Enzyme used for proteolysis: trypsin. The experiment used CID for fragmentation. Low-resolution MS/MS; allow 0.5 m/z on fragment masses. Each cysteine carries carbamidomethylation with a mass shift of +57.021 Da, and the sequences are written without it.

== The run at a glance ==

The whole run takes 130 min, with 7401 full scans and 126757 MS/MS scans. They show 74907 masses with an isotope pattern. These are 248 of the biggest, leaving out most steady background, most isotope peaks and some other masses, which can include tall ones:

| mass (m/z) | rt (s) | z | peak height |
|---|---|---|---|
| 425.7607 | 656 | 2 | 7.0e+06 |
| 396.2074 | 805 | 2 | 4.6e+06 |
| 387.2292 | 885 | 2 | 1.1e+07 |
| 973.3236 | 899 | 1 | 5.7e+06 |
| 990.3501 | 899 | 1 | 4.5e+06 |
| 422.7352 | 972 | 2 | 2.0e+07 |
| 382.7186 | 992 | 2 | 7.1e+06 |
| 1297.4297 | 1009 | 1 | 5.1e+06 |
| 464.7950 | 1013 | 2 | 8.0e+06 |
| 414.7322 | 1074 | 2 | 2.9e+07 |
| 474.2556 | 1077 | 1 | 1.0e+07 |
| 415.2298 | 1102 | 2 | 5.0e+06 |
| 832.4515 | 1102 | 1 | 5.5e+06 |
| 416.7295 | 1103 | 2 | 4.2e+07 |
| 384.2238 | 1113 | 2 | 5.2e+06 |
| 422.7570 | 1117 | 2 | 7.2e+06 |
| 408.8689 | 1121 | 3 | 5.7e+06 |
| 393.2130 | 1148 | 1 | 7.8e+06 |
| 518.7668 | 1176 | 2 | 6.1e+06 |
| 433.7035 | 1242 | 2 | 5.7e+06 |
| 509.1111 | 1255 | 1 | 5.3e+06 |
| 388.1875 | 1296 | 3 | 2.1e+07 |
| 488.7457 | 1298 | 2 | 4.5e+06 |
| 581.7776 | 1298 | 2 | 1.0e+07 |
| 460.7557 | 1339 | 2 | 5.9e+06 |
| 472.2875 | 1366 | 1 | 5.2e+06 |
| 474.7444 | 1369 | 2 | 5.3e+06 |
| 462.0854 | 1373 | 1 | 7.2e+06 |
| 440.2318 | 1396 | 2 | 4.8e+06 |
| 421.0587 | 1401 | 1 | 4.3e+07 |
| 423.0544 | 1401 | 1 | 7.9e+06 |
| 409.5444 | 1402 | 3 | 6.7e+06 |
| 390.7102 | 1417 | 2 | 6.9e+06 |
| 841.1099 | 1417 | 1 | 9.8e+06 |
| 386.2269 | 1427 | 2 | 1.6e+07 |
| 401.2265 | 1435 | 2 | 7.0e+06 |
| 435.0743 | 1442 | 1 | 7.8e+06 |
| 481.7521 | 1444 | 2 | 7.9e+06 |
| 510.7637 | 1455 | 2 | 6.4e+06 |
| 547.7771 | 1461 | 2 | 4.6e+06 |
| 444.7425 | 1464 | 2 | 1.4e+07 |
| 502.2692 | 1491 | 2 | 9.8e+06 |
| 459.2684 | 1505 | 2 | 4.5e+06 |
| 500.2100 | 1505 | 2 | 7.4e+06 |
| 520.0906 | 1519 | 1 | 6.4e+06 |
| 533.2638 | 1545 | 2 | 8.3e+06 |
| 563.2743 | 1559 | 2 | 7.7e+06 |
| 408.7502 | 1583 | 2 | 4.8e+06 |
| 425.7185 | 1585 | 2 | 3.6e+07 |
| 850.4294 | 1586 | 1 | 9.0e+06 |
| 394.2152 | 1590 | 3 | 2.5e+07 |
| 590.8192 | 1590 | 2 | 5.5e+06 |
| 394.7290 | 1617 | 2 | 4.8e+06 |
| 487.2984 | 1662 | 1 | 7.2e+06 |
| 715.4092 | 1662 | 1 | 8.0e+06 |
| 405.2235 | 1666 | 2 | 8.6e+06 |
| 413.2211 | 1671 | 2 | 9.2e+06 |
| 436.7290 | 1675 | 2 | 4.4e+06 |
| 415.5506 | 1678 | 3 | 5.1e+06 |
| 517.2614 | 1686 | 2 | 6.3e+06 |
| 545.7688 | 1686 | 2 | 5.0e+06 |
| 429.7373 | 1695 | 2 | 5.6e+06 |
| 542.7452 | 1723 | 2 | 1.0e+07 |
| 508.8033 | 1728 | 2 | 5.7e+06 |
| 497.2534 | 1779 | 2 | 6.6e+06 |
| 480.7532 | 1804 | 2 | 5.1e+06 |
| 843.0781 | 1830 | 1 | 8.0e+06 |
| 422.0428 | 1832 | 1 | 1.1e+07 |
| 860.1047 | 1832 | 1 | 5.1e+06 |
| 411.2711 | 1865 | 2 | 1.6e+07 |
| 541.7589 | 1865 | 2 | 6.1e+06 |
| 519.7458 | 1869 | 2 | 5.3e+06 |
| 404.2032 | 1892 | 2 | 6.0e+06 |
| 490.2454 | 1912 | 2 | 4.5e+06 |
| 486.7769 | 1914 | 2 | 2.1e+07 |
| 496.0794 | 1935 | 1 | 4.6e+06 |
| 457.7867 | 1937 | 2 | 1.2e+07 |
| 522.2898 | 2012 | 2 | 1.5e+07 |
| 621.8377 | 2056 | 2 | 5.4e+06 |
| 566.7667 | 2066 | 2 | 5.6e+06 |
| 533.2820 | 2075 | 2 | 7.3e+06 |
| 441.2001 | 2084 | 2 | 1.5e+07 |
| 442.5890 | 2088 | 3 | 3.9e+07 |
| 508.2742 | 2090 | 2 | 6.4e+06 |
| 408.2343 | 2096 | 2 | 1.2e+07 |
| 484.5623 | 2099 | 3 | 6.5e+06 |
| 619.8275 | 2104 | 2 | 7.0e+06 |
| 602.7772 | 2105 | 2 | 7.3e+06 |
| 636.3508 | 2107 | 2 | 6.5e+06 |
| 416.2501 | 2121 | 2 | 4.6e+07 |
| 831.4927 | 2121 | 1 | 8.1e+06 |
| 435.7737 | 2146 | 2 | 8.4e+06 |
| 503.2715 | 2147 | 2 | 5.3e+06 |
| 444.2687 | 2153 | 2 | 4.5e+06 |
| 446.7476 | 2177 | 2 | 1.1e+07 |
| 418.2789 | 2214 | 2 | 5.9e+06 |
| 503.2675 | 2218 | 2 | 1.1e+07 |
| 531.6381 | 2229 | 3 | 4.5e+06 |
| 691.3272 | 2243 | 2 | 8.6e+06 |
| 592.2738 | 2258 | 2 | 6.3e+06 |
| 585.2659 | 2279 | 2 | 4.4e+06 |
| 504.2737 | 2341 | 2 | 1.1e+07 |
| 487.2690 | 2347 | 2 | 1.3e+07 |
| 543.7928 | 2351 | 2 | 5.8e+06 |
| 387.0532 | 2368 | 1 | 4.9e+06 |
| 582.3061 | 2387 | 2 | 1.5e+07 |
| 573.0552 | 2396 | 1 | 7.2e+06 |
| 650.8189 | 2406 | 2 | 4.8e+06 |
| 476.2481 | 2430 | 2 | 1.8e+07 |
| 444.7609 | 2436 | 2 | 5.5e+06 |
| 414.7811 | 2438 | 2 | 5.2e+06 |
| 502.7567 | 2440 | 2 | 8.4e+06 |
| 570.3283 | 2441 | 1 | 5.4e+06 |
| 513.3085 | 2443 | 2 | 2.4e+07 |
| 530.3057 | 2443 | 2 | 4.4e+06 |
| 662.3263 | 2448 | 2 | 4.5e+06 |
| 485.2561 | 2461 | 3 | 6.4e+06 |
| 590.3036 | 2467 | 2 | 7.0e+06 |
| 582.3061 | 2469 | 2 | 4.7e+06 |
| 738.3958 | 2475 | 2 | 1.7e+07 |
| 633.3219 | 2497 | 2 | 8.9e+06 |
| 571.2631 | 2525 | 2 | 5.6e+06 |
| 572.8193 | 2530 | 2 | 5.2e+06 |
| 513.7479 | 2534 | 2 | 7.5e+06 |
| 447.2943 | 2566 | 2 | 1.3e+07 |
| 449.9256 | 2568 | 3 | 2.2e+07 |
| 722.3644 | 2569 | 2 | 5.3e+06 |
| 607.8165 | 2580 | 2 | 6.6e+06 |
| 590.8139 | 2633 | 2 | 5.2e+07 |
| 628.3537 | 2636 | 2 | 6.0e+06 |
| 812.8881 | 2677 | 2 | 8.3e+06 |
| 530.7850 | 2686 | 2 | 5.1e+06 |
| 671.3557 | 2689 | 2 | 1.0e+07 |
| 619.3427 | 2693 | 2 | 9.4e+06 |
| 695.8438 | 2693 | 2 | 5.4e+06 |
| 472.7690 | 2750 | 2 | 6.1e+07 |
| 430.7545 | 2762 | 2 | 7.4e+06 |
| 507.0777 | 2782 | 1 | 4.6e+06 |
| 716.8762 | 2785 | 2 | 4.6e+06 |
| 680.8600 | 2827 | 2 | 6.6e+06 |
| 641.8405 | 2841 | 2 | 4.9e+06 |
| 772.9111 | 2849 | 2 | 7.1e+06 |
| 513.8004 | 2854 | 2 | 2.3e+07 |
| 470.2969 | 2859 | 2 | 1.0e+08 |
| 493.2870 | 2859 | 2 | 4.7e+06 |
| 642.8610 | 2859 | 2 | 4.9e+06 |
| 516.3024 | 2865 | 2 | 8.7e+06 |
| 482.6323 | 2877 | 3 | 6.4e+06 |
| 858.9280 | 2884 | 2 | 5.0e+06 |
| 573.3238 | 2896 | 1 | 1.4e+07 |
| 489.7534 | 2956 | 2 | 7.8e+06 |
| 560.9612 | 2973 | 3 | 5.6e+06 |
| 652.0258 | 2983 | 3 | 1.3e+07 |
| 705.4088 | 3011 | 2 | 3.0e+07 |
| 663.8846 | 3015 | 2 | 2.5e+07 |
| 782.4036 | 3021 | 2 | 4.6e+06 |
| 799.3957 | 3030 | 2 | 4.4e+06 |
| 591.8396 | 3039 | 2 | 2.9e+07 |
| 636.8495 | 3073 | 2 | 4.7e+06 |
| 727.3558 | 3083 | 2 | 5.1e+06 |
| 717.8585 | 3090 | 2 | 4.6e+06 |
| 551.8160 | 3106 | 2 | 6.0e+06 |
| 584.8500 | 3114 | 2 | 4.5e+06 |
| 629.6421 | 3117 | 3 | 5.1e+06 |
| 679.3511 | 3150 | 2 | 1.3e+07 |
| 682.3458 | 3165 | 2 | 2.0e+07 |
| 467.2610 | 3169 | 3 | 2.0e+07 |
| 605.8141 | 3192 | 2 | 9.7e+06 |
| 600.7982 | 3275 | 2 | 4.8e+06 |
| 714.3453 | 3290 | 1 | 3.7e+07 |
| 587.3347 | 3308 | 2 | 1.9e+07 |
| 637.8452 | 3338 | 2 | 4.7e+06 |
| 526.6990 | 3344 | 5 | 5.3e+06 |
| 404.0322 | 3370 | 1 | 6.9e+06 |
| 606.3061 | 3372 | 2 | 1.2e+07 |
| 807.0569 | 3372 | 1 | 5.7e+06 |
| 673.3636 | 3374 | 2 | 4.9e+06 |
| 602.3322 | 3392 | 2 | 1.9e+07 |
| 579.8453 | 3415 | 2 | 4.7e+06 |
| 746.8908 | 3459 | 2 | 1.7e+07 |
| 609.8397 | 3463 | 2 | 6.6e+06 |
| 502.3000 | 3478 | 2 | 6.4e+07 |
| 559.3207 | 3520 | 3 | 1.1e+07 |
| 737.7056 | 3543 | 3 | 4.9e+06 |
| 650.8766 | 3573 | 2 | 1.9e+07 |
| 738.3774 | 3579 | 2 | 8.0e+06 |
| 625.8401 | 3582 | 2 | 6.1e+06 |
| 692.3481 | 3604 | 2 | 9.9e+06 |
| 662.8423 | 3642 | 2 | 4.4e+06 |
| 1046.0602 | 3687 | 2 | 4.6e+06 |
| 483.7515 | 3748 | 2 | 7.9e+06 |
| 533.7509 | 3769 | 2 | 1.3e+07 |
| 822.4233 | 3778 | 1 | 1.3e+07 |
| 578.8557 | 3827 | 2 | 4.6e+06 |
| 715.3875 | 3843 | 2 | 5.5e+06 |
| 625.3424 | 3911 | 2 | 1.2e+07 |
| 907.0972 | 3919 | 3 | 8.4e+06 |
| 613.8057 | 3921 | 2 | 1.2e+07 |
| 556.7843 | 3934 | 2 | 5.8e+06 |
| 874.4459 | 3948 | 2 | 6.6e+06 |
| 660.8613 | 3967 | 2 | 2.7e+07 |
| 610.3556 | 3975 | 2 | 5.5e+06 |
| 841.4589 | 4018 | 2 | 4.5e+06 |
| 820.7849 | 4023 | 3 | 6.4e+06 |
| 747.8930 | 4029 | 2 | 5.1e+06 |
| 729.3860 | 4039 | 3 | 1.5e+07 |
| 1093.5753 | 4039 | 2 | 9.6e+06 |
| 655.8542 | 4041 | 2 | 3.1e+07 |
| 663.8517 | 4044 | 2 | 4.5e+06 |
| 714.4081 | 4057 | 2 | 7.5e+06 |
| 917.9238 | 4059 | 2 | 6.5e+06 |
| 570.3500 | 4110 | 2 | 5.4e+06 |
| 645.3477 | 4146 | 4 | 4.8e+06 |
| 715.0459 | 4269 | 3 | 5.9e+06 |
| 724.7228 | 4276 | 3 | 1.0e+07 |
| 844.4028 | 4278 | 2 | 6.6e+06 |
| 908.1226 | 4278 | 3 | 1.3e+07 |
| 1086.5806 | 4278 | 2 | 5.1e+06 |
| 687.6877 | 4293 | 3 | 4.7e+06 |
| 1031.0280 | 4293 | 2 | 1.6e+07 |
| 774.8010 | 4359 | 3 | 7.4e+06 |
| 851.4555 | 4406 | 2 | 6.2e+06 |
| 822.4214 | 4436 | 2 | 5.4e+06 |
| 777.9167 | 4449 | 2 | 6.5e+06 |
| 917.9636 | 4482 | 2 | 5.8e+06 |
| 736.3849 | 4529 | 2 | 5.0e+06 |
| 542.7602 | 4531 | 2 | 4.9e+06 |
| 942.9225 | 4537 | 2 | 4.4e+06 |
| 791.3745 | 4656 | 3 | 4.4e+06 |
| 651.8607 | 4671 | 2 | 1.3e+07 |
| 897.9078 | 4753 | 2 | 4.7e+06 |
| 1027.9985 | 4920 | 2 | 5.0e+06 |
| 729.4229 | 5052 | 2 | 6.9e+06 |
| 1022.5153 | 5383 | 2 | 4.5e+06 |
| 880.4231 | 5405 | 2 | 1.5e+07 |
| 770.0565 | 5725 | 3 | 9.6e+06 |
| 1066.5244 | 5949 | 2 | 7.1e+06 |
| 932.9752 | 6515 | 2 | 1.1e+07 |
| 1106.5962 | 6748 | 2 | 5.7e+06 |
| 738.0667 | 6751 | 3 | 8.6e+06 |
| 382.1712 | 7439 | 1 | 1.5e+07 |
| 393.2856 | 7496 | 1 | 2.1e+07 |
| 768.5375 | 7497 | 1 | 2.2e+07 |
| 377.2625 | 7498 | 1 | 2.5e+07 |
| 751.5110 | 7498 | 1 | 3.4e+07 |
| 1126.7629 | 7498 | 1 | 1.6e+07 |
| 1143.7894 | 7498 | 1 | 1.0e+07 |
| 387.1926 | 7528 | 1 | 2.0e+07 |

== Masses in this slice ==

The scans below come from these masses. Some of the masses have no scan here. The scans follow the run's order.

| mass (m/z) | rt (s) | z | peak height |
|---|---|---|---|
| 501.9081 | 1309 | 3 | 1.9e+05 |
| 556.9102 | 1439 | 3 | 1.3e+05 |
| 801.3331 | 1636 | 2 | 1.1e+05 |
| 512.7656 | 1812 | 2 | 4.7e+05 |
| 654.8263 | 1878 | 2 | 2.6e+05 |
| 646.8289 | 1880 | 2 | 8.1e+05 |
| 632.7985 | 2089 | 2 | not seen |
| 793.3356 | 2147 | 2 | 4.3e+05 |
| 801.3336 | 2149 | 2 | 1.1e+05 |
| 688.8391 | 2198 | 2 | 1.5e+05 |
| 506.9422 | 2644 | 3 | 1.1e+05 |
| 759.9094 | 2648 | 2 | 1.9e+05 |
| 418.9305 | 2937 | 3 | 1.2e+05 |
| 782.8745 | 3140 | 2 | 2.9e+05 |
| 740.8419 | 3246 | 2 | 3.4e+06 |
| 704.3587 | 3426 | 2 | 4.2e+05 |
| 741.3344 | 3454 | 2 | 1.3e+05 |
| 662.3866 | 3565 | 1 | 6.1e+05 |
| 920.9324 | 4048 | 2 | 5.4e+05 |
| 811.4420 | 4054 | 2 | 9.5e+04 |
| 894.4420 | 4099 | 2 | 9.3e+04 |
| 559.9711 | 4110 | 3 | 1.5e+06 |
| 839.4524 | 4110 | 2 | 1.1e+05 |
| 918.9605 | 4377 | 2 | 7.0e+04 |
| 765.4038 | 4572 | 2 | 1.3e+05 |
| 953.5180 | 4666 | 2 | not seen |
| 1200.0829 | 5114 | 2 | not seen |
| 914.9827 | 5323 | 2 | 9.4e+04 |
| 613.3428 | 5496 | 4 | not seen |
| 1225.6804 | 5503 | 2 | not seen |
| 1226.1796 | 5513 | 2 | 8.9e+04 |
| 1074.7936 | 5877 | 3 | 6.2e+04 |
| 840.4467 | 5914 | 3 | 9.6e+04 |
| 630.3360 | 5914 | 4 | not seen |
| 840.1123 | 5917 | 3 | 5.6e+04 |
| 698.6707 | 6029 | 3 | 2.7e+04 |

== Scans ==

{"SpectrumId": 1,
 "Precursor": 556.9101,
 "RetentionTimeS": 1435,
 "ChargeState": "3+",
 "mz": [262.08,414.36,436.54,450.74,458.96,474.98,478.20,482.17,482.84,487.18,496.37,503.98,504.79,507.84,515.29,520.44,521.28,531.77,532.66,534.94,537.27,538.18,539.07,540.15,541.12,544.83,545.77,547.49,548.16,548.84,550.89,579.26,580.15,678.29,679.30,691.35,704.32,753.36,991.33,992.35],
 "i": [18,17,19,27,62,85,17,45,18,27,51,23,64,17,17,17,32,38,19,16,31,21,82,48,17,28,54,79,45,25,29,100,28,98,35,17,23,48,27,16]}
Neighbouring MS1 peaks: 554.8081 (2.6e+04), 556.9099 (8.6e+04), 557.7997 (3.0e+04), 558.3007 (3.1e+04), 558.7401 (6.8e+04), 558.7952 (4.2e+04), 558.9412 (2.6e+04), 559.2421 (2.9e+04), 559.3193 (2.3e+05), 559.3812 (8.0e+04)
ID: YGSAHTDCVVTTDDK
Probability correct: 90%
Fragment annotation: y(2) 262.08, y(4) 478.20, y(5) 579.26, y(6) 678.29, y(14) 2+ 753.36, b(9) 991.33, b(9) 2+ 496.37, b(10) 2+ 545.77, b(13) 2+ 704.32, b(9)-H2O 2+ 487.18, precursor-H2O 3+ 550.89, y(5) iso1 580.15, y(6) iso1 679.30, b(9) iso1 992.35

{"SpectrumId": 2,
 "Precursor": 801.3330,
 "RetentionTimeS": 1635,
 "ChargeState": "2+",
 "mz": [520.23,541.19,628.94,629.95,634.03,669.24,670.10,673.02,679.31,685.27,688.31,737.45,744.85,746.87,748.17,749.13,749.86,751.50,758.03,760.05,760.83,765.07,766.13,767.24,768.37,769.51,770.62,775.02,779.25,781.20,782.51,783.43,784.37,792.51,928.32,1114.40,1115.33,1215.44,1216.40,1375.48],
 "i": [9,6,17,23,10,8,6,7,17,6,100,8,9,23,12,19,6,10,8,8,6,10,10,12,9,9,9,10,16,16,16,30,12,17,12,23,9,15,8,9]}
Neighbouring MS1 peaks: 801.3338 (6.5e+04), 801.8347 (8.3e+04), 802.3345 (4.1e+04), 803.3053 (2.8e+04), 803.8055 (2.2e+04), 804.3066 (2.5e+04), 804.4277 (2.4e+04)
ID: LICTGEM[Oxidation]CTSEER
Probability correct: 99%
Fragment annotation: y(4) 520.23, y(6) 781.20, y(7) 928.32, y(9) 1114.40, y(10) 1215.44, y(11) 1375.48, y(11) 2+ 688.31, y(12) 2+ 744.85, precursor-H2O 2+ 792.51, y(9) iso1 1115.33, y(10) iso1 1216.40

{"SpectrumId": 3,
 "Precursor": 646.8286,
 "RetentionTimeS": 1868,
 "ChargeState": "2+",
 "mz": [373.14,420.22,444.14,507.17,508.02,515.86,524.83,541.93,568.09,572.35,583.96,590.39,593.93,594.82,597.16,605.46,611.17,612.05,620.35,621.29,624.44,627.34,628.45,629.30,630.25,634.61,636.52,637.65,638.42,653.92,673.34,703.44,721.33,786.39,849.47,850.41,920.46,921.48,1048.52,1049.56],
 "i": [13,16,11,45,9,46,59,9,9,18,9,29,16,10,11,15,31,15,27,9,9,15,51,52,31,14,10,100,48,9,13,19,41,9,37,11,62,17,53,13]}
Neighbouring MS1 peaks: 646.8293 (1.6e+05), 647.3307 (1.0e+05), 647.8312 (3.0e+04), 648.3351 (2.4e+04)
ID: IMQAQTLSDASK
Probability correct: 99%
Fragment annotation: y(4) 420.22, y(5) 507.17, y(6) 620.35, y(7) 721.33, y(8) 849.47, y(9) 920.46, y(10) 1048.52, y(10) 2+ 524.83, y(11) 2+ 590.39, b(3) 373.14, b(4) 444.14, b(5) 572.35, b(6) 673.34, b(7) 786.39, precursor-H2O 2+ 637.65, y(5) iso1 508.02, y(6) iso1 621.29, y(8) iso1 850.41, y(9) iso1 921.48, y(10) iso1 1049.56

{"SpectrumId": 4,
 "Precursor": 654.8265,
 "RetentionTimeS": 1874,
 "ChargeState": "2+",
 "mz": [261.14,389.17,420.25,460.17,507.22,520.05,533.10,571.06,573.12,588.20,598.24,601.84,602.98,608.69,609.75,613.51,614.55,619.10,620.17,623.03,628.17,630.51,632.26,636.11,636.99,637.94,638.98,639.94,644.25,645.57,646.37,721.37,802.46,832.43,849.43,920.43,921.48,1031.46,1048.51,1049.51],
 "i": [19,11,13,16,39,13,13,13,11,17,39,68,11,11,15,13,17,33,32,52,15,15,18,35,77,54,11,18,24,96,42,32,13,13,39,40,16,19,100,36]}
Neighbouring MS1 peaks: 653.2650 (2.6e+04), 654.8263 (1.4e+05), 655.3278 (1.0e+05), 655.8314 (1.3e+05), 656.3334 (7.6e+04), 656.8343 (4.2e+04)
Against scan 3, this peptide measures about 16.00 Da heavier. The peaks in common include scan 3's y(4), y(5), y(7), y(8), y(9) and y(10). Moved by the same mass, divided by the ion's charge: scan 3's b(3) to 389.17, b(4) to 460.17, b(5) to 588.20, b(7) to 802.46, y(11) 2+ to 598.24.
ID: IM[Oxidation]QAQTLSDASK
Probability correct: 99%
Fragment annotation: y(4) 420.25, y(5) 507.22, y(7) 721.37, y(8) 849.43, y(9) 920.43, y(10) 1048.51, y(11) 2+ 598.24, b(2) 261.14, b(3) 389.17, b(4) 460.17, b(5) 588.20, b(7) 802.46, y(8)-NH3 832.43, y(10)-NH3 1031.46, precursor-H2O 2+ 645.57, y(9) iso1 921.48, y(10) iso1 1049.51

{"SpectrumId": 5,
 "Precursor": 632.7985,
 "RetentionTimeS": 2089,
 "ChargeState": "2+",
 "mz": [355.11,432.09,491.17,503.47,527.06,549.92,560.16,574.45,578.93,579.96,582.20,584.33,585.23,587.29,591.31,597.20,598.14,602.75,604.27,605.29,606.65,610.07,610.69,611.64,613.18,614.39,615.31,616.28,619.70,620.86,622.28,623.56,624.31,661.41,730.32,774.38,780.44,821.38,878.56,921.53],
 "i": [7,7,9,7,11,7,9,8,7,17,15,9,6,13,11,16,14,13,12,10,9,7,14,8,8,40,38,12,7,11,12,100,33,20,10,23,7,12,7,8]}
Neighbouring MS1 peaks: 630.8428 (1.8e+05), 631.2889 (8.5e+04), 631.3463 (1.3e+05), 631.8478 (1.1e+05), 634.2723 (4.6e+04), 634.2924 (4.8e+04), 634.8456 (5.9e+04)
ID: NDGGFLTQEQR
Probability correct: 99%
Fragment annotation: y(3) 432.09, y(4) 560.16, y(5) 661.41, y(6) 774.38, y(7) 921.53, b(5) 491.17, b(6) 604.27, b(6)-NH3 587.29, precursor-H2O 2+ 623.56

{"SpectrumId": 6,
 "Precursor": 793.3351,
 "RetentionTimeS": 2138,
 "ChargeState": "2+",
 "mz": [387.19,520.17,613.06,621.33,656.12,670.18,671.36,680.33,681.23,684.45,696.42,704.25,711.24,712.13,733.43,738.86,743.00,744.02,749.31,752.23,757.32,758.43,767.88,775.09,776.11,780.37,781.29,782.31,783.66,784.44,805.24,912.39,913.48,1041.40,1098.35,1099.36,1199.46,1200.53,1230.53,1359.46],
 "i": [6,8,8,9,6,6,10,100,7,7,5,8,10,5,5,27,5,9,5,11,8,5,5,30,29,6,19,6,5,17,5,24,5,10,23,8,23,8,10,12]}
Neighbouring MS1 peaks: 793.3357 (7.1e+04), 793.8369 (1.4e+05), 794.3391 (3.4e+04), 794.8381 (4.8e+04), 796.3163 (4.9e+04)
Compared with scan 2, the neutral mass is about 16.00 Da lighter. The peaks in common include scan 2's y(4) and y(6). Shifted by that mass, divided by the ion's charge: that scan's y(7) to 912.39, y(9) to 1098.35, y(10) to 1199.46, y(11) to 1359.46, y(11) 2+ to 680.33.
ID: LICTGEMCTSEER
Probability correct: 99%
Fragment annotation: y(4) 520.17, y(5) 621.33, y(6) 781.29, y(7) 912.39, y(8) 1041.40, y(9) 1098.35, y(10) 1199.46, y(11) 1359.46, y(11) 2+ 680.33, b(3) 387.19, b(7) 805.24, y(11)-H2O 2+ 671.36, precursor-H2O 2+ 784.44, y(6) iso1 782.31, y(7) iso1 913.48, y(9) iso1 1099.36, y(10) iso1 1200.53

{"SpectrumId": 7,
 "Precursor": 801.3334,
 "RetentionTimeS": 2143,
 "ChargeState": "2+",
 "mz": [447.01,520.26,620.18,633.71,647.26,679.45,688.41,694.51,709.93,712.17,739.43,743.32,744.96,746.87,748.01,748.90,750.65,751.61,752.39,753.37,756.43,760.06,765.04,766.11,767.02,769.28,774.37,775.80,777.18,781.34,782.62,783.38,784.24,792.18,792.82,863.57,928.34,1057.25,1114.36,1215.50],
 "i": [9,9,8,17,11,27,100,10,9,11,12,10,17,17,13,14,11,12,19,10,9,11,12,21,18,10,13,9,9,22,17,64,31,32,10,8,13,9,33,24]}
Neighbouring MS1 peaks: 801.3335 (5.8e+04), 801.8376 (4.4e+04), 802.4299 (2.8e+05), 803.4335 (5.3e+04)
The same precursor as scan 2, but 8 min later. Shared peaks include scan 2's y(4), y(6), y(7), y(9), y(10), y(11) 2+ and y(12) 2+.
ID: LICTGEM[Oxidation]CTSEER
Probability correct: 99%
Fragment annotation: y(4) 520.26, y(6) 781.34, y(7) 928.34, y(8) 1057.25, y(9) 1114.36, y(10) 1215.50, y(11) 2+ 688.41, y(12) 2+ 744.96, precursor-H2O 2+ 792.18

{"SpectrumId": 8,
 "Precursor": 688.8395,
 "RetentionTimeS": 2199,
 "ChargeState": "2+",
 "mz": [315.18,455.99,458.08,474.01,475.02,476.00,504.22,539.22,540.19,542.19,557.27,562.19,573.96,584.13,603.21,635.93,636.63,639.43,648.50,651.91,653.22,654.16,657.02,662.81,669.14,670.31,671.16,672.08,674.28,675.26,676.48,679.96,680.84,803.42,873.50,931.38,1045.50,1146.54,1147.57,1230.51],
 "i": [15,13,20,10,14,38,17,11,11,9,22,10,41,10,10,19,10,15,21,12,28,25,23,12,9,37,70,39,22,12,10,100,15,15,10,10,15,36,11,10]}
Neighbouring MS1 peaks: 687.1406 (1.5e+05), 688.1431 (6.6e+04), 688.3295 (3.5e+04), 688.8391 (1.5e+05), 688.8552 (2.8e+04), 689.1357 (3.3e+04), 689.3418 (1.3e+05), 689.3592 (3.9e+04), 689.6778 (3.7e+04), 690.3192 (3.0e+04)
ID: VMTNQEAVDEIK
Probability correct: 99%
Fragment annotation: y(4) 504.22, y(5) 603.21, y(6) 674.28, y(7) 803.42, y(8) 931.38, y(9) 1045.50, y(10) 1146.54, y(10) 2+ 573.96, y(11) 2+ 639.43, b(8) 873.50, b(11) 1230.51, b(5)-NH3 557.27, precursor-H2O 2+ 679.96, y(6) iso1 675.26, y(10) iso1 1147.57

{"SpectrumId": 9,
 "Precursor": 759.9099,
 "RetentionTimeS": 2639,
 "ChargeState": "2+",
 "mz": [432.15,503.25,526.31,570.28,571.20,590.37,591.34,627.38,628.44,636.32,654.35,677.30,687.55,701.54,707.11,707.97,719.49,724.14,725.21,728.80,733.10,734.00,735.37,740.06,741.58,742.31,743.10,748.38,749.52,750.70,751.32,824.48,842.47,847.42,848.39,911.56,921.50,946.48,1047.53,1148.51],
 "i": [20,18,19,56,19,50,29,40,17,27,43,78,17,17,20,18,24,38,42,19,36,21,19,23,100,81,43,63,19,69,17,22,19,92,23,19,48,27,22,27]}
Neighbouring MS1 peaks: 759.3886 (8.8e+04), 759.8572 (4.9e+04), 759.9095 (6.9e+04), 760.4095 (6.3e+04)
ID: LGTVTTVVASSADAAR
Probability correct: 99%
Fragment annotation: y(4) 432.15, y(5) 503.25, y(6) 590.37, y(7) 677.30, y(8) 748.38, y(9) 847.42, y(10) 946.48, y(11) 1047.53, y(12) 1148.51, b(9) 842.47, b(7)-H2O 654.35, b(9)-H2O 824.48, b(10)-H2O 911.56, precursor-H2O 2+ 750.70, y(8) iso1 749.52, y(9) iso1 848.39

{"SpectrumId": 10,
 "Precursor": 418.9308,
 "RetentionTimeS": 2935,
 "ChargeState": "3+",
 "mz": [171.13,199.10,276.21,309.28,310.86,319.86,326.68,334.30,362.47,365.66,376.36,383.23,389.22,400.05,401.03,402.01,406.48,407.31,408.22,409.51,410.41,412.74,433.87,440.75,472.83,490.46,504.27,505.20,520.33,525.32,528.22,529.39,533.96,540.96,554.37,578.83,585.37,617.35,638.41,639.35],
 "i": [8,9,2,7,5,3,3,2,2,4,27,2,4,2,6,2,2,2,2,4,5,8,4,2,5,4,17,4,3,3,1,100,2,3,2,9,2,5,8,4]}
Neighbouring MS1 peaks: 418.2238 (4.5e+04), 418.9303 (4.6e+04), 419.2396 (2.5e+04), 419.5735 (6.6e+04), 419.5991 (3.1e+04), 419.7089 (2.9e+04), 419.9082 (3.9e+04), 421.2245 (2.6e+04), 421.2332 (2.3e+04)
ID: KVPVTLIDITR
Probability correct: 99%
Fragment annotation: y(3) 389.22, y(4) 504.27, y(5) 617.35, y(5) 2+ 309.28, b(5) 525.32, b(6) 638.41, b(6) 2+ 319.86, b(7) 2+ 376.36, b(8) 2+ 433.87, b(9) 2+ 490.46, b(10) 2+ 540.96, y(4) iso1 505.20, b(6) iso1 639.35

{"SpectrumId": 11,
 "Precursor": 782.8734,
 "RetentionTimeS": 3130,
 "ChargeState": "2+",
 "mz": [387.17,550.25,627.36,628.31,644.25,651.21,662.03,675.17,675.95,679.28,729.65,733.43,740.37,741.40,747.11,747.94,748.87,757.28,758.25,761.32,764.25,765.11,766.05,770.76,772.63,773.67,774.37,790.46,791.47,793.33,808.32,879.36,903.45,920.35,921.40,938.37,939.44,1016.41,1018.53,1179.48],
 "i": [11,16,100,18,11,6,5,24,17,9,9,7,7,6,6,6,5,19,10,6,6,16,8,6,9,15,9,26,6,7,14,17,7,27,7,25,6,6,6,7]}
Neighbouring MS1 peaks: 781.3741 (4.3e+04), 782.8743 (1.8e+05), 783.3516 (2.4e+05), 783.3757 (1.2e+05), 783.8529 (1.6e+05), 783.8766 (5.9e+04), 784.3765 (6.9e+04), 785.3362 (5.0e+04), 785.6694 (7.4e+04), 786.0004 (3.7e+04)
ID: ELGSCDLYPQNLR
Probability correct: 90%
Fragment annotation: y(5) 627.36, y(6) 790.46, y(7) 903.45, y(8) 1018.53, b(4) 387.17, b(8) 938.37, b(6)-H2O 644.25, b(7)-H2O 757.28, b(8)-H2O 920.35, precursor-H2O 2+ 773.67, y(5) iso1 628.31, b(7)-H2O iso1 758.25, y(6) iso1 791.47, b(8)-H2O iso1 921.40, b(8) iso1 939.44

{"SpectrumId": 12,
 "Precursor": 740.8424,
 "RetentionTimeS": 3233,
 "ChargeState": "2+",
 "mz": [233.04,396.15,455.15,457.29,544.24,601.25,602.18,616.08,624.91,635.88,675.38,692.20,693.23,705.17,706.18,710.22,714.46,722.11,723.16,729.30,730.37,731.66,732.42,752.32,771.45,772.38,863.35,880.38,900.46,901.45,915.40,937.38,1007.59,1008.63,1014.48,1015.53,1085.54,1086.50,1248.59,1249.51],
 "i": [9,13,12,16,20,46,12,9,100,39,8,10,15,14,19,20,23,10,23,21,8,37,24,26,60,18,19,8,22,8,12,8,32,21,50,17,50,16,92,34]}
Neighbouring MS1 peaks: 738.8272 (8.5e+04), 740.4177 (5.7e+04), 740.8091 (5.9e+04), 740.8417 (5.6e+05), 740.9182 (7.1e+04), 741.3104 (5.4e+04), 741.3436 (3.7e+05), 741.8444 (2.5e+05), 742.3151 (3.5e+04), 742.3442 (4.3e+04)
ID: TMYANEGLGSFYK
Probability correct: 99%
Fragment annotation: y(3) 457.29, y(4) 544.24, y(5) 601.25, y(6) 714.46, y(7) 771.45, y(8) 900.46, y(9) 1014.48, y(10) 1085.54, y(11) 1248.59, y(11) 2+ 624.91, b(2) 233.04, b(3) 396.15, b(6) 710.22, b(8) 880.38, b(9) 937.38, b(6)-H2O 692.20, b(6)-NH3 693.23, b(8)-NH3 863.35, precursor-H2O 2+ 731.66, y(5) iso1 602.18, y(7) iso1 772.38, y(8) iso1 901.45, y(9) iso1 1015.53, y(10) iso1 1086.50, y(11) iso1 1249.51

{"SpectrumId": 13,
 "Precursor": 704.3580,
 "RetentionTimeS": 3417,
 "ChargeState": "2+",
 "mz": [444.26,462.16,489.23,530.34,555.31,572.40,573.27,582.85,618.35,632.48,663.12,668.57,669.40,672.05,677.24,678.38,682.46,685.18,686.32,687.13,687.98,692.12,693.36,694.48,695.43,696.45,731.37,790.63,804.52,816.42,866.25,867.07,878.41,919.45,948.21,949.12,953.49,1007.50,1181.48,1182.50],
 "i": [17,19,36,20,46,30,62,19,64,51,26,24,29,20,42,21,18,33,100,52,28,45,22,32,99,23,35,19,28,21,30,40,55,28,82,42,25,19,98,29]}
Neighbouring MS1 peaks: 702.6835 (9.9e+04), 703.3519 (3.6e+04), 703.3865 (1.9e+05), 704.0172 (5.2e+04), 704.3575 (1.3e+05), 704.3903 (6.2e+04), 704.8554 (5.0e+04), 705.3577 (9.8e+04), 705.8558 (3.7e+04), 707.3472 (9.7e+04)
ID: LISSEFIEAADGR
Probability correct: 99%
Fragment annotation: y(5) 489.23, y(6) 618.35, y(7) 731.37, y(8) 878.41, y(9) 1007.50, y(11) 1181.48, b(5) 530.34, b(6) 677.24, b(8) 919.45, precursor-H2O 2+ 695.43, b(6) iso1 678.38, y(11) iso1 1182.50

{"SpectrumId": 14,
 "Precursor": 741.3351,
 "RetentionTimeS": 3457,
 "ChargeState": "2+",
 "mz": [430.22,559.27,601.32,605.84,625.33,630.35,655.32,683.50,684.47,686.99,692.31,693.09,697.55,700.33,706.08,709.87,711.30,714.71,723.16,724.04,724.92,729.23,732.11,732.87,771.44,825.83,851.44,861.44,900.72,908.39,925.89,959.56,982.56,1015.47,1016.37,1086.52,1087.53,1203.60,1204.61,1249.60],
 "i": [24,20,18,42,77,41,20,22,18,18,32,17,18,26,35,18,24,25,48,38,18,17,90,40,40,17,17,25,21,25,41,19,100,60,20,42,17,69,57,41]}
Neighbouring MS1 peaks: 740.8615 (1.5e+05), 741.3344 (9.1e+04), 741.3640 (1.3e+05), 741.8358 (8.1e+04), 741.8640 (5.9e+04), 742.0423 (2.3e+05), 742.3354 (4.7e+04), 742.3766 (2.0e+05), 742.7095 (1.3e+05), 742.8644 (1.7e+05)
Relative to scan 12, this peptide measures about 0.99 Da heavier. Shared peaks include that scan's y(5), y(7) and y(11) 2+.
ID: TMYAN[Deamidated]EGLGSFYK
Probability correct: 98%
Fragment annotation: y(5) 601.32, y(7) 771.44, y(9) 1015.47, y(10) 1086.52, y(11) 1249.60, y(11) 2+ 625.33, b(6) 711.30, precursor-H2O 2+ 732.11, y(9) iso1 1016.37, y(10) iso1 1087.53

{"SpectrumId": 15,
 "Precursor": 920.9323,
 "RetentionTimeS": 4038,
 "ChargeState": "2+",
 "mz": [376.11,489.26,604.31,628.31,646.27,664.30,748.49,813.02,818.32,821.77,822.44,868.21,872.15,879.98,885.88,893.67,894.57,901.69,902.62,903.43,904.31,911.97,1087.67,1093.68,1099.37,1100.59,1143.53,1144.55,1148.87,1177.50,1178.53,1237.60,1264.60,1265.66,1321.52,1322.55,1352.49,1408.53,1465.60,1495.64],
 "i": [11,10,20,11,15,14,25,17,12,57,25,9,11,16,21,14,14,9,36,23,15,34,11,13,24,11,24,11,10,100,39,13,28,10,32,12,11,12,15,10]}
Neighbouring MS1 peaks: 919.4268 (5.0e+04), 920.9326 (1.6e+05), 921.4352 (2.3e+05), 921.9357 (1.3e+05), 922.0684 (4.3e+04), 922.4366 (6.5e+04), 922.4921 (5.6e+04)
ID: VVFSSGSPFDDVDLGDGK
Probability correct: 99%
Fragment annotation: y(4) 376.11, y(5) 489.26, y(6) 604.31, y(8) 818.32, y(11) 1177.50, y(12) 1264.60, y(13) 1321.52, y(14) 1408.53, y(15) 1495.64, y(15) 2+ 748.49, y(16) 2+ 821.77, b(7) 664.30, b(12) 1237.60, b(13) 1352.49, b(14) 1465.60, y(16)-H2O 2+ 813.02, b(7)-H2O 646.27, precursor-H2O 2+ 911.97, y(11) iso1 1178.53, y(12) iso1 1265.66, y(13) iso1 1322.55

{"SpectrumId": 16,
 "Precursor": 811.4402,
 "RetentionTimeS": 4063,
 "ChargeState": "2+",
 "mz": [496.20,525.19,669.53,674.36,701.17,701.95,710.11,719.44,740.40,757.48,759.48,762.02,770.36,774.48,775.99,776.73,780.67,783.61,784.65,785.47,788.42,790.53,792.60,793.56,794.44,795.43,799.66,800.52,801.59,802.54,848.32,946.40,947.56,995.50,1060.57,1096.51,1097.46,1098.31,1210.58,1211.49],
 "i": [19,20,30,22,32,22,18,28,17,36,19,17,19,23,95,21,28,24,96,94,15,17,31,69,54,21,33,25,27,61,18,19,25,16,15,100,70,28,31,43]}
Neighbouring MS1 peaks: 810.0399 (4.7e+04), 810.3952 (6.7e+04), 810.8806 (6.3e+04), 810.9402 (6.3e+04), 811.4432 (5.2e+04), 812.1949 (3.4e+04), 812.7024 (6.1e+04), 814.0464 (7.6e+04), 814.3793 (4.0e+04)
ID: AILLNPTSAIMYGTR selected as M+1
Probability correct: 20%
Alternative assignments: AILLN[Deamidated]PTSAIMYGTR, 10%
Fragment annotation (top candidate): y(4) 496.20, y(6) 740.40, y(10) 1096.51, y(11) 1210.58, b(5) 525.19, y(10) iso1 1097.46

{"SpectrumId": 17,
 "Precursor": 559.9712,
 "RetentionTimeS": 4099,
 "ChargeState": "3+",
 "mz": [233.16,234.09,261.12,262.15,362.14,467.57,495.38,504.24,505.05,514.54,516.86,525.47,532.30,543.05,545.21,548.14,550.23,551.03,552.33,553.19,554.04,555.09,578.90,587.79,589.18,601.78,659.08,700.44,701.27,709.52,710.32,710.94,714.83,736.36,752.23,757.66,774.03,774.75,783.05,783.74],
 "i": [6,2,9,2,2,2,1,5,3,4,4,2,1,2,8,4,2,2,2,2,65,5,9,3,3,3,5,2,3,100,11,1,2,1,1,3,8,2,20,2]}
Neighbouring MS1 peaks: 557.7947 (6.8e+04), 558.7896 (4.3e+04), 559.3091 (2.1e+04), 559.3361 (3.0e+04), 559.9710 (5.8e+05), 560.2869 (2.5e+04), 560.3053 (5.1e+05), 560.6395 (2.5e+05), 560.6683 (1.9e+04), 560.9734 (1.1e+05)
ID: IFTNLYGLHDPFLK
Probability correct: 95%
Fragment annotation: y(4) 504.24, y(9) 2+ 545.21, y(10) 2+ 601.78, y(11) 2+ 659.08, y(12) 2+ 709.52, y(13) 2+ 783.05, b(2) 261.12, b(5) 589.18, b(10) 2+ 587.79, y(13)-H2O 2+ 774.03, b(10)-H2O 2+ 578.90, a(2) 233.16, precursor-H2O 3+ 554.04

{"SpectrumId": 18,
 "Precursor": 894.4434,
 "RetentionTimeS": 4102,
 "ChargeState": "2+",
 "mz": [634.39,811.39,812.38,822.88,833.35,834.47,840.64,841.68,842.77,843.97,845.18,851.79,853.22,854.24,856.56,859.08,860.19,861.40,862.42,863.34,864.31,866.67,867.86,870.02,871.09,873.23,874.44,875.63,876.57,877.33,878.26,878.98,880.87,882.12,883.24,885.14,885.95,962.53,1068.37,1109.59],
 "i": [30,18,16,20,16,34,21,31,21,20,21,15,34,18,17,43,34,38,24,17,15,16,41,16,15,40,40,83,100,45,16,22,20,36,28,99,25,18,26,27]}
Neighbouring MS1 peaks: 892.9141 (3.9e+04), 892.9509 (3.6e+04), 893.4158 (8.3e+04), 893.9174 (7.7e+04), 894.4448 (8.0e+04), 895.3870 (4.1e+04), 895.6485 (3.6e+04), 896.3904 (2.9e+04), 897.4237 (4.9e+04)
ID: FLSDSEFQSLTTSGLR
Probability correct: 90%
Fragment annotation: y(6) 634.39, y(8) 834.47, y(9) 962.53, y(10) 1109.59, precursor-H2O 2+ 885.14

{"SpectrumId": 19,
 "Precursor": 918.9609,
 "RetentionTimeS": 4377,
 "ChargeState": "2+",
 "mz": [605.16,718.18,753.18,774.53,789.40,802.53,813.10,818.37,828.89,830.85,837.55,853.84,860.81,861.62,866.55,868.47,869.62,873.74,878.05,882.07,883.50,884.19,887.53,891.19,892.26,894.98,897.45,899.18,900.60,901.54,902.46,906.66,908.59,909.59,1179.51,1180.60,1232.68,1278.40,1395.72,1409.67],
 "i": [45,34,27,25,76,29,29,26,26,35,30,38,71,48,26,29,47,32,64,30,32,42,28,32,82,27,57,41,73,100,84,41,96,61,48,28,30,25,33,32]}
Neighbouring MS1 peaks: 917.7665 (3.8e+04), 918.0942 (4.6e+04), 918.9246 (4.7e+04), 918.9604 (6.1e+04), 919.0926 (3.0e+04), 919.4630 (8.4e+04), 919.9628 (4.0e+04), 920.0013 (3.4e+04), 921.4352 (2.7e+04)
ID: VSLQMVNYLALDEADR
Probability correct: 99%
Fragment annotation: y(5) 605.16, y(6) 718.18, y(7) 789.40, y(8) 902.46, y(10) 1179.51, y(12) 1409.67, y(15) 2+ 869.62, b(11) 1232.68, y(10) iso1 1180.60

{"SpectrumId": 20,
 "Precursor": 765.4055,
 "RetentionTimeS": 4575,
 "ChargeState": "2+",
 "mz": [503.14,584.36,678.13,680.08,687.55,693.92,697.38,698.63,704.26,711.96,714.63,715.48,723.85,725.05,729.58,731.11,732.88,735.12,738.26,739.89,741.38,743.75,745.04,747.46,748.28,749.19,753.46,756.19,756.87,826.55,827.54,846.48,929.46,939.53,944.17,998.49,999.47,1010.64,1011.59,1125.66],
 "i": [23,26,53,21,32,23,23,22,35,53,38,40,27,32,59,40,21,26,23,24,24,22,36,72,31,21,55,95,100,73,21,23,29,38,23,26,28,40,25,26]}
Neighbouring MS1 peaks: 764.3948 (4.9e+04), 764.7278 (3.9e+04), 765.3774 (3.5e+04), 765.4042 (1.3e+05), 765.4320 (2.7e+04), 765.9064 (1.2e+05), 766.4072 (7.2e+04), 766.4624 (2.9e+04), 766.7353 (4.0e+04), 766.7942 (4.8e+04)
ID: CPFDAIEIINLPK
Probability correct: 99%
Fragment annotation: y(5) 584.36, y(6) 697.38, y(7) 826.55, y(8) 939.53, y(9) 1010.64, y(10) 1125.66, b(6) 704.26, precursor-H2O 2+ 756.19, y(7) iso1 827.54, y(9) iso1 1011.59

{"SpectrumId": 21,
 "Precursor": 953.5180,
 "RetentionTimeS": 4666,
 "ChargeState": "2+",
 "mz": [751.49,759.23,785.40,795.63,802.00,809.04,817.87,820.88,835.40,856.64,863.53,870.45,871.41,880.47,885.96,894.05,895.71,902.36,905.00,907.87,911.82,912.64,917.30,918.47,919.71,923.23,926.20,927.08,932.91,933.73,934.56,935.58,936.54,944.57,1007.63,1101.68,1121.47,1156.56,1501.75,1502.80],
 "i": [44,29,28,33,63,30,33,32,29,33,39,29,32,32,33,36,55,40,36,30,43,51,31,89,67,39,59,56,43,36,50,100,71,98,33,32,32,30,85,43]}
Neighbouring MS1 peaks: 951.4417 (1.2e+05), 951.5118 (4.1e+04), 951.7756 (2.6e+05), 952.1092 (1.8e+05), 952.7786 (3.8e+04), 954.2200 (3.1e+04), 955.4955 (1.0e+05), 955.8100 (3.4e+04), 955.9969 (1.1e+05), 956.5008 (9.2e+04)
ID: FGVTPTFLVNAEQIEIK
Probability correct: 90%
Fragment annotation: y(6) 759.23, y(10) 1156.56, y(13) 1501.75, y(13) 2+ 751.49, y(14) 2+ 802.00, b(8) 863.53, a(8) 835.40, y(13) iso1 1502.80

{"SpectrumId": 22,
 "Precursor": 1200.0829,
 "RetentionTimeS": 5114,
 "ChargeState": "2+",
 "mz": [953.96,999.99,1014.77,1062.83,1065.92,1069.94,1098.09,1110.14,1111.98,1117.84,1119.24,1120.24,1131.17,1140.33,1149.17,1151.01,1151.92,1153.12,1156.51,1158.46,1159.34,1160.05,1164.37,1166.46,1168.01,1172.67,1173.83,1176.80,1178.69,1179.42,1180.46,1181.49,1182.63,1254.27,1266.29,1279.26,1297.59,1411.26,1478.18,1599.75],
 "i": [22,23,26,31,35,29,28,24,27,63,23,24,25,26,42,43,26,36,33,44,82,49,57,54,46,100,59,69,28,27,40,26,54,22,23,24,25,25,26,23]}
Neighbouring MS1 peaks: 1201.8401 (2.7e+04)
ID: unidentified

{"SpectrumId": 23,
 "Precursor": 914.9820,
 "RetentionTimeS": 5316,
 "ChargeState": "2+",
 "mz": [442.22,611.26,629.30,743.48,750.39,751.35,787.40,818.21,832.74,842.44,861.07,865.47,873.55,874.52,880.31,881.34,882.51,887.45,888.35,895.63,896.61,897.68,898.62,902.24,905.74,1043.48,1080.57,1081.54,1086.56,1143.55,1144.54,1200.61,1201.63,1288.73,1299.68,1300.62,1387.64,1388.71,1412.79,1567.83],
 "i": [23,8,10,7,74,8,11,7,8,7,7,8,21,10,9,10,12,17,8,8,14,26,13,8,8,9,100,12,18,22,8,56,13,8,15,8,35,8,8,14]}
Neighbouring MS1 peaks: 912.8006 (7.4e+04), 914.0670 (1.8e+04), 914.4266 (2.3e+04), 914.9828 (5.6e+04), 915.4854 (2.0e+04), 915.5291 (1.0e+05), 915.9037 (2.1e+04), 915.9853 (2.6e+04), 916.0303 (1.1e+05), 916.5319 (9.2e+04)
ID: DSTILVGGPFWDVPLGR
Probability correct: 99%
Fragment annotation: y(4) 442.22, y(7) 842.44, y(9) 1086.56, y(10) 1143.55, y(11) 1200.61, y(12) 1299.68, y(13) 1412.79, b(6) 629.30, b(8) 743.48, b(12) 1288.73, b(13) 1387.64, b(6)-H2O 611.26, precursor-H2O 2+ 905.74, y(10) iso1 1144.54, y(11) iso1 1201.63, y(12) iso1 1300.62, b(13) iso1 1388.71

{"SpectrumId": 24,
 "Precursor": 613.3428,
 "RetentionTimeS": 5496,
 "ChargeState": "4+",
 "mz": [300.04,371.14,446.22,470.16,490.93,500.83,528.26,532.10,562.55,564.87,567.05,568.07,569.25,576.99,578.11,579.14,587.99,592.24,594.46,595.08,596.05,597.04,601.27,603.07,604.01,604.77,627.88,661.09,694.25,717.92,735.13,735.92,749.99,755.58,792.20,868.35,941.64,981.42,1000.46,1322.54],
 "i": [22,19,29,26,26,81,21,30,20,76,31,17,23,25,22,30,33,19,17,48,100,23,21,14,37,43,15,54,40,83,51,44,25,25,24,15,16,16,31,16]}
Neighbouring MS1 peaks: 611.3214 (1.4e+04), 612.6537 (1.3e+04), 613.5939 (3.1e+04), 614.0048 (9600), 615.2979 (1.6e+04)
ID: DAIAVVAEVLNQVKPEEITGVAGK
Probability correct: 90%
Fragment annotation: y(6) 532.10, y(10) 1000.46, y(10) 2+ 500.83, y(11) 2+ 564.87, y(14) 2+ 735.13, y(15) 2+ 792.20, y(15) 3+ 528.26, y(18) 2+ 941.64, y(19) 3+ 661.09, y(20) 3+ 694.25, y(21) 3+ 717.92, y(22) 3+ 755.58, b(3) 300.04, b(4) 371.14, b(5) 470.16, b(6) 569.25, b(9) 868.35, b(10) 981.42, b(13) 1322.54

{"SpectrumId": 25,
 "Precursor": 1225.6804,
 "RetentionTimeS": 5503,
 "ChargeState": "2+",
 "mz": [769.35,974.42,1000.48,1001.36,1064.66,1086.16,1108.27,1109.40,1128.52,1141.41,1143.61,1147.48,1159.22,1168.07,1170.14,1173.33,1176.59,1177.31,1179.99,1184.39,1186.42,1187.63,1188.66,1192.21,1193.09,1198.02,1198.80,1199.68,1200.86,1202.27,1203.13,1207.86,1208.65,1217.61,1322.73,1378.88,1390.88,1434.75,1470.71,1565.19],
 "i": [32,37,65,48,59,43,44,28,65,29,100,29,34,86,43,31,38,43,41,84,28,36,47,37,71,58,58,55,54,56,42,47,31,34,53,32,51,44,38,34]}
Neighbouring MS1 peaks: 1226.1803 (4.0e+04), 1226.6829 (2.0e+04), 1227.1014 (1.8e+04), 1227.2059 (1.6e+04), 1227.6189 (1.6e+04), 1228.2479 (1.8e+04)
ID: DAIAVVAEVLNQVKPEEITGVAGK
Probability correct: 60%
Fragment annotation: y(10) 1000.48, y(11) 1128.52, y(23) 2+ 1168.07, b(8) 769.35, b(13) 1322.73, y(10) iso1 1001.36

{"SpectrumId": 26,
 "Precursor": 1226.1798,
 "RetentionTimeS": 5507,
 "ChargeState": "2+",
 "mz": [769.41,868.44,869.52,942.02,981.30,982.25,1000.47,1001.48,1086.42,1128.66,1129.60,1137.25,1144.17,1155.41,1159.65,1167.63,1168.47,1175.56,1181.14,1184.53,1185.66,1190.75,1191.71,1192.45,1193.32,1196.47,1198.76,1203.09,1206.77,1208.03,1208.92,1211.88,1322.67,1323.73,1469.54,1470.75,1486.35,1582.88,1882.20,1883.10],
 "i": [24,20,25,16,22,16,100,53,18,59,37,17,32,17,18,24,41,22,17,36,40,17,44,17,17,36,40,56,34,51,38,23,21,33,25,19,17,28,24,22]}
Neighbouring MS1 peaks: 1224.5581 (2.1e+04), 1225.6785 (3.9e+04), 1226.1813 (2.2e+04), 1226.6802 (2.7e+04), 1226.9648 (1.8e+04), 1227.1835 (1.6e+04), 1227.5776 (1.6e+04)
ID: DAIAVVAEVLNQVKPEEITGVAGK selected as M+1
Probability correct: 90%
Fragment annotation: y(10) 1000.47, y(11) 1128.66, y(14) 1469.54, y(15) 1582.88, y(18) 1882.20, y(18) 2+ 942.02, y(23) 2+ 1168.47, b(8) 769.41, b(9) 868.44, b(13) 1322.67, y(10) iso1 1001.48, y(11) iso1 1129.60, y(18) iso1 1883.10

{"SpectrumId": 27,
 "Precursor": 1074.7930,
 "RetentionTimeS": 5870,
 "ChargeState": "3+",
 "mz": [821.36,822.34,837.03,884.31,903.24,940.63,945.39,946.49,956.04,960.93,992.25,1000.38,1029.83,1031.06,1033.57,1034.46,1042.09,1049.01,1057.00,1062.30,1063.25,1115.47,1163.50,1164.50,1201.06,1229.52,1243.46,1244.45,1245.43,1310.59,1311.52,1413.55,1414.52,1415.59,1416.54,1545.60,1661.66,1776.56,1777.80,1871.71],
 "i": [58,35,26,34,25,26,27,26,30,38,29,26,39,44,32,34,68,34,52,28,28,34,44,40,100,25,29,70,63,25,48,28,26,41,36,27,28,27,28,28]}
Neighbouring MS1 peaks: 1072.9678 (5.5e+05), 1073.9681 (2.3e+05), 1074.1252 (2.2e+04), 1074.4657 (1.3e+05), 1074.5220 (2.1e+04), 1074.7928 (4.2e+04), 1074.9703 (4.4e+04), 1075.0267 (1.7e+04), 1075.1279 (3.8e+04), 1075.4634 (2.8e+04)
ID: EGMGGGGMHDPFDIFQSFFGGGGNPFGGGGSSR selected as M+2
Probability correct: 55%
Fragment annotation: y(9) 821.36, y(11) 992.25, y(14) 1163.50, y(15) 1310.59, y(18) 2+ 837.03, y(32) 3+ 1031.06, b(18) 2+ 956.04, b(19) 2+ 1029.83, b(20)-H2O 2+ or y(12) 1049.01, y(9) iso1 822.34, y(14) iso1 1164.50

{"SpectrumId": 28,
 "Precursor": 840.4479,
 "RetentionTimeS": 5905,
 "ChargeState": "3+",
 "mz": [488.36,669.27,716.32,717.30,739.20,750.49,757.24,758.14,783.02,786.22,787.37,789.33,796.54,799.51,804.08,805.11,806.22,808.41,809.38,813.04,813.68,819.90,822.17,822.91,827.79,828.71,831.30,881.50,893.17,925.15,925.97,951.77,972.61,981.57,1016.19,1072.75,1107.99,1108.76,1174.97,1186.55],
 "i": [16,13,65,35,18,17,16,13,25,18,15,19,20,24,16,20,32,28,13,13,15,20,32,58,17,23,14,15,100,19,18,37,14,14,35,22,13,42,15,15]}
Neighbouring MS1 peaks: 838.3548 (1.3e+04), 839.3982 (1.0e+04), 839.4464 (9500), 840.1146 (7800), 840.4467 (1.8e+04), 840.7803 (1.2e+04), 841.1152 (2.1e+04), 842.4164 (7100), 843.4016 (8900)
ID: AVVSTVLSSSVEQVESTVVEIAER selected as M+1
Probability correct: 90%
Fragment annotation: y(4) 488.36, y(6) 716.32, y(16) 2+ 881.50, y(17) 2+ 925.15, y(18) 2+ 981.57, y(22) 2+ 1174.97, b(19) 2+ 951.77, b(20) 2+ 1016.19, b(22) 2+ 1107.99, b(18)-H2O 2+ 893.17, b(21) 2+ or y(20)-H2O 2+ 1072.75, y(6) iso1 717.30

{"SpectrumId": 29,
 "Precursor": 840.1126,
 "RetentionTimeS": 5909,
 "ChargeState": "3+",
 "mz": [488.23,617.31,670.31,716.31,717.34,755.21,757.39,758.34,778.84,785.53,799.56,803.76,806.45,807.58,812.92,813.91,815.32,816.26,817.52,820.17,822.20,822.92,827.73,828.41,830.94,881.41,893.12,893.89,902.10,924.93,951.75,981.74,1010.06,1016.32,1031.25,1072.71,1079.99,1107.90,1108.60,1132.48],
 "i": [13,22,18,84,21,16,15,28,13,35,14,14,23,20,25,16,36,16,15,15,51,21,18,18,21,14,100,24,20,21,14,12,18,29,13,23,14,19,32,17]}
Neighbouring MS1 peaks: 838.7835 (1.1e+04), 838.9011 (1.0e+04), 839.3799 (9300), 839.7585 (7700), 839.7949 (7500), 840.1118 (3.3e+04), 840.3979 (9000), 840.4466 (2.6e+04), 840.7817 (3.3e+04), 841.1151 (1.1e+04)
ID: AVVSTVLSSSVEQVESTVVEIAER
Probability correct: 90%
Fragment annotation: y(4) 488.23, y(5) 617.31, y(6) 716.31, y(7) 815.32, y(10) 1132.48, y(16) 2+ 881.41, y(17) 2+ 924.93, y(18) 2+ 981.74, y(19) 2+ 1031.25, b(7) 670.31, b(8) 757.39, b(15) 2+ 758.34, b(18) 2+ 902.10, b(19) 2+ 951.75, y(14)-H2O 2+ 785.53, b(18)-H2O 2+ 893.12, b(21) 2+ or y(20)-H2O 2+ 1072.71, y(6) iso1 717.34, y(7) iso1 816.26

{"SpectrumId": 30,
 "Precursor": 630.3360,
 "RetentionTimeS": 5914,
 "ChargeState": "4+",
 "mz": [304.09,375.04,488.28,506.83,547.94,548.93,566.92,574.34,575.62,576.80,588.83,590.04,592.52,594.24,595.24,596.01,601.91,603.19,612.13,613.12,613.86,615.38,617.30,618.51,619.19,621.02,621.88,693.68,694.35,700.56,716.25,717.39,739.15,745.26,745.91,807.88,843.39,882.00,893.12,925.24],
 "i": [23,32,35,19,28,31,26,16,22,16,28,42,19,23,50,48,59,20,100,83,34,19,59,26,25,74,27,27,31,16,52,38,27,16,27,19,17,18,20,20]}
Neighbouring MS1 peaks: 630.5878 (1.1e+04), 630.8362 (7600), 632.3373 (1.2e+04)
Same neutral mass as scan 29, in a different charge state and at about the same time. Recurring here: scan 29's y(4), y(5), y(6) and y(17) 2+.
ID: AVVSTVLSSSVEQVESTVVEIAER
Probability correct: 90%
Fragment annotation: y(2) 304.09, y(3) 375.04, y(4) 488.28, y(5) 617.30, y(6) 716.25, y(10) 2+ 566.92, y(13) 2+ 745.26, y(17) 2+ 925.24, b(14) 2+ 694.35, b(17)-H2O 2+ 843.39, b(18)-H2O 2+ 893.12

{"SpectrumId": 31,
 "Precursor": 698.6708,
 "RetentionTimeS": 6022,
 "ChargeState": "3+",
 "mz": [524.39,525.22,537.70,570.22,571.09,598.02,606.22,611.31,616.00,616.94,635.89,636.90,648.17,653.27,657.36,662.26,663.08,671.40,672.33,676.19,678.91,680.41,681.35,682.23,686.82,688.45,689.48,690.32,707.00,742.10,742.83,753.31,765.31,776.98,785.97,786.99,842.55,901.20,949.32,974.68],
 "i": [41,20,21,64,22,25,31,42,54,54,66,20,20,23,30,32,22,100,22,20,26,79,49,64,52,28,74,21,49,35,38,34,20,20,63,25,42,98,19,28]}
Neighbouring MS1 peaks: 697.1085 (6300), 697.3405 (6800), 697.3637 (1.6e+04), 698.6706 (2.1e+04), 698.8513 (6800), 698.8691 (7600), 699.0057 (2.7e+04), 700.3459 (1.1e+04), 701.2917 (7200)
ID: NPGSDIAAEAAAAMAAASMVFK
Probability correct: 60%
Fragment annotation: y(4) 524.39, y(5) 611.31, y(6) 682.23, y(7) 753.31, b(13) 2+ 570.22, b(14) 2+ 635.89, b(15) 2+ 671.40, b(16) 2+ 707.00, b(17) 2+ 742.83, b(18) 2+ 785.97, b(20) 2+ 901.20, b(21) 2+ 974.68, b(18)-H2O 2+ 776.98

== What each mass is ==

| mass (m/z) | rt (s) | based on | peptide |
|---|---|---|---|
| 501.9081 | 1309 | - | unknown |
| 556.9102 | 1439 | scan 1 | YGSAHTDCVVTTDDK |
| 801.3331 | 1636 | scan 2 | LICTGEM[Oxidation]CTSEER |
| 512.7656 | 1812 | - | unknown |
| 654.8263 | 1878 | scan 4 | IM[Oxidation]QAQTLSDASK |
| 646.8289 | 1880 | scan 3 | IMQAQTLSDASK |
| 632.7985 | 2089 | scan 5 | NDGGFLTQEQR |
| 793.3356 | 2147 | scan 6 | LICTGEMCTSEER |
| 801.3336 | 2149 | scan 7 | LICTGEM[Oxidation]CTSEER |
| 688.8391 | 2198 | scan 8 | VMTNQEAVDEIK |
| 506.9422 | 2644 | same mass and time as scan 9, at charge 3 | LGTVTTVVASSADAAR |
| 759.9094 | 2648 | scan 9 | LGTVTTVVASSADAAR |
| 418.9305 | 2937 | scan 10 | KVPVTLIDITR |
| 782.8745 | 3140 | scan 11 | ELGSCDLYPQNLR |
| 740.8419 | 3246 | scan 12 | TMYANEGLGSFYK |
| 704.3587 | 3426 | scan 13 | LISSEFIEAADGR |
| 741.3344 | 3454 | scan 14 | TMYAN[Deamidated]EGLGSFYK |
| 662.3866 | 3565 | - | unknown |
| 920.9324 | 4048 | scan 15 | VVFSSGSPFDDVDLGDGK |
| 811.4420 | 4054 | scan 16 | AILLNPTSAIMYGTR selected as M+1 (only a guess) |
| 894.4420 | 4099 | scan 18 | FLSDSEFQSLTTSGLR |
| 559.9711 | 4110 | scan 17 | IFTNLYGLHDPFLK |
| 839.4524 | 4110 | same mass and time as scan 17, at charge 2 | IFTNLYGLHDPFLK |
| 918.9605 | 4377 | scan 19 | VSLQMVNYLALDEADR |
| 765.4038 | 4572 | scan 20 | CPFDAIEIINLPK |
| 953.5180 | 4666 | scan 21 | FGVTPTFLVNAEQIEIK |
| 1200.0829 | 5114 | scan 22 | unknown |
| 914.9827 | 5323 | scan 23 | DSTILVGGPFWDVPLGR |
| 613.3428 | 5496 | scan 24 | DAIAVVAEVLNQVKPEEITGVAGK |
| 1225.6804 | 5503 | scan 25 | DAIAVVAEVLNQVKPEEITGVAGK (uncertain) |
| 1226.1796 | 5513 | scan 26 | DAIAVVAEVLNQVKPEEITGVAGK selected as M+1 |
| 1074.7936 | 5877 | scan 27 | EGMGGGGMHDPFDIFQSFFGGGGNPFGGGGSSR selected as M+2 (uncertain) |
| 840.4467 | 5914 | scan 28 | AVVSTVLSSSVEQVESTVVEIAER selected as M+1 |
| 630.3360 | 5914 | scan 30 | AVVSTVLSSSVEQVESTVVEIAER |
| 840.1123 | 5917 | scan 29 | AVVSTVLSSSVEQVESTVVEIAER |
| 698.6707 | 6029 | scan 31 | NPGSDIAAEAAAAMAAASMVFK (uncertain) |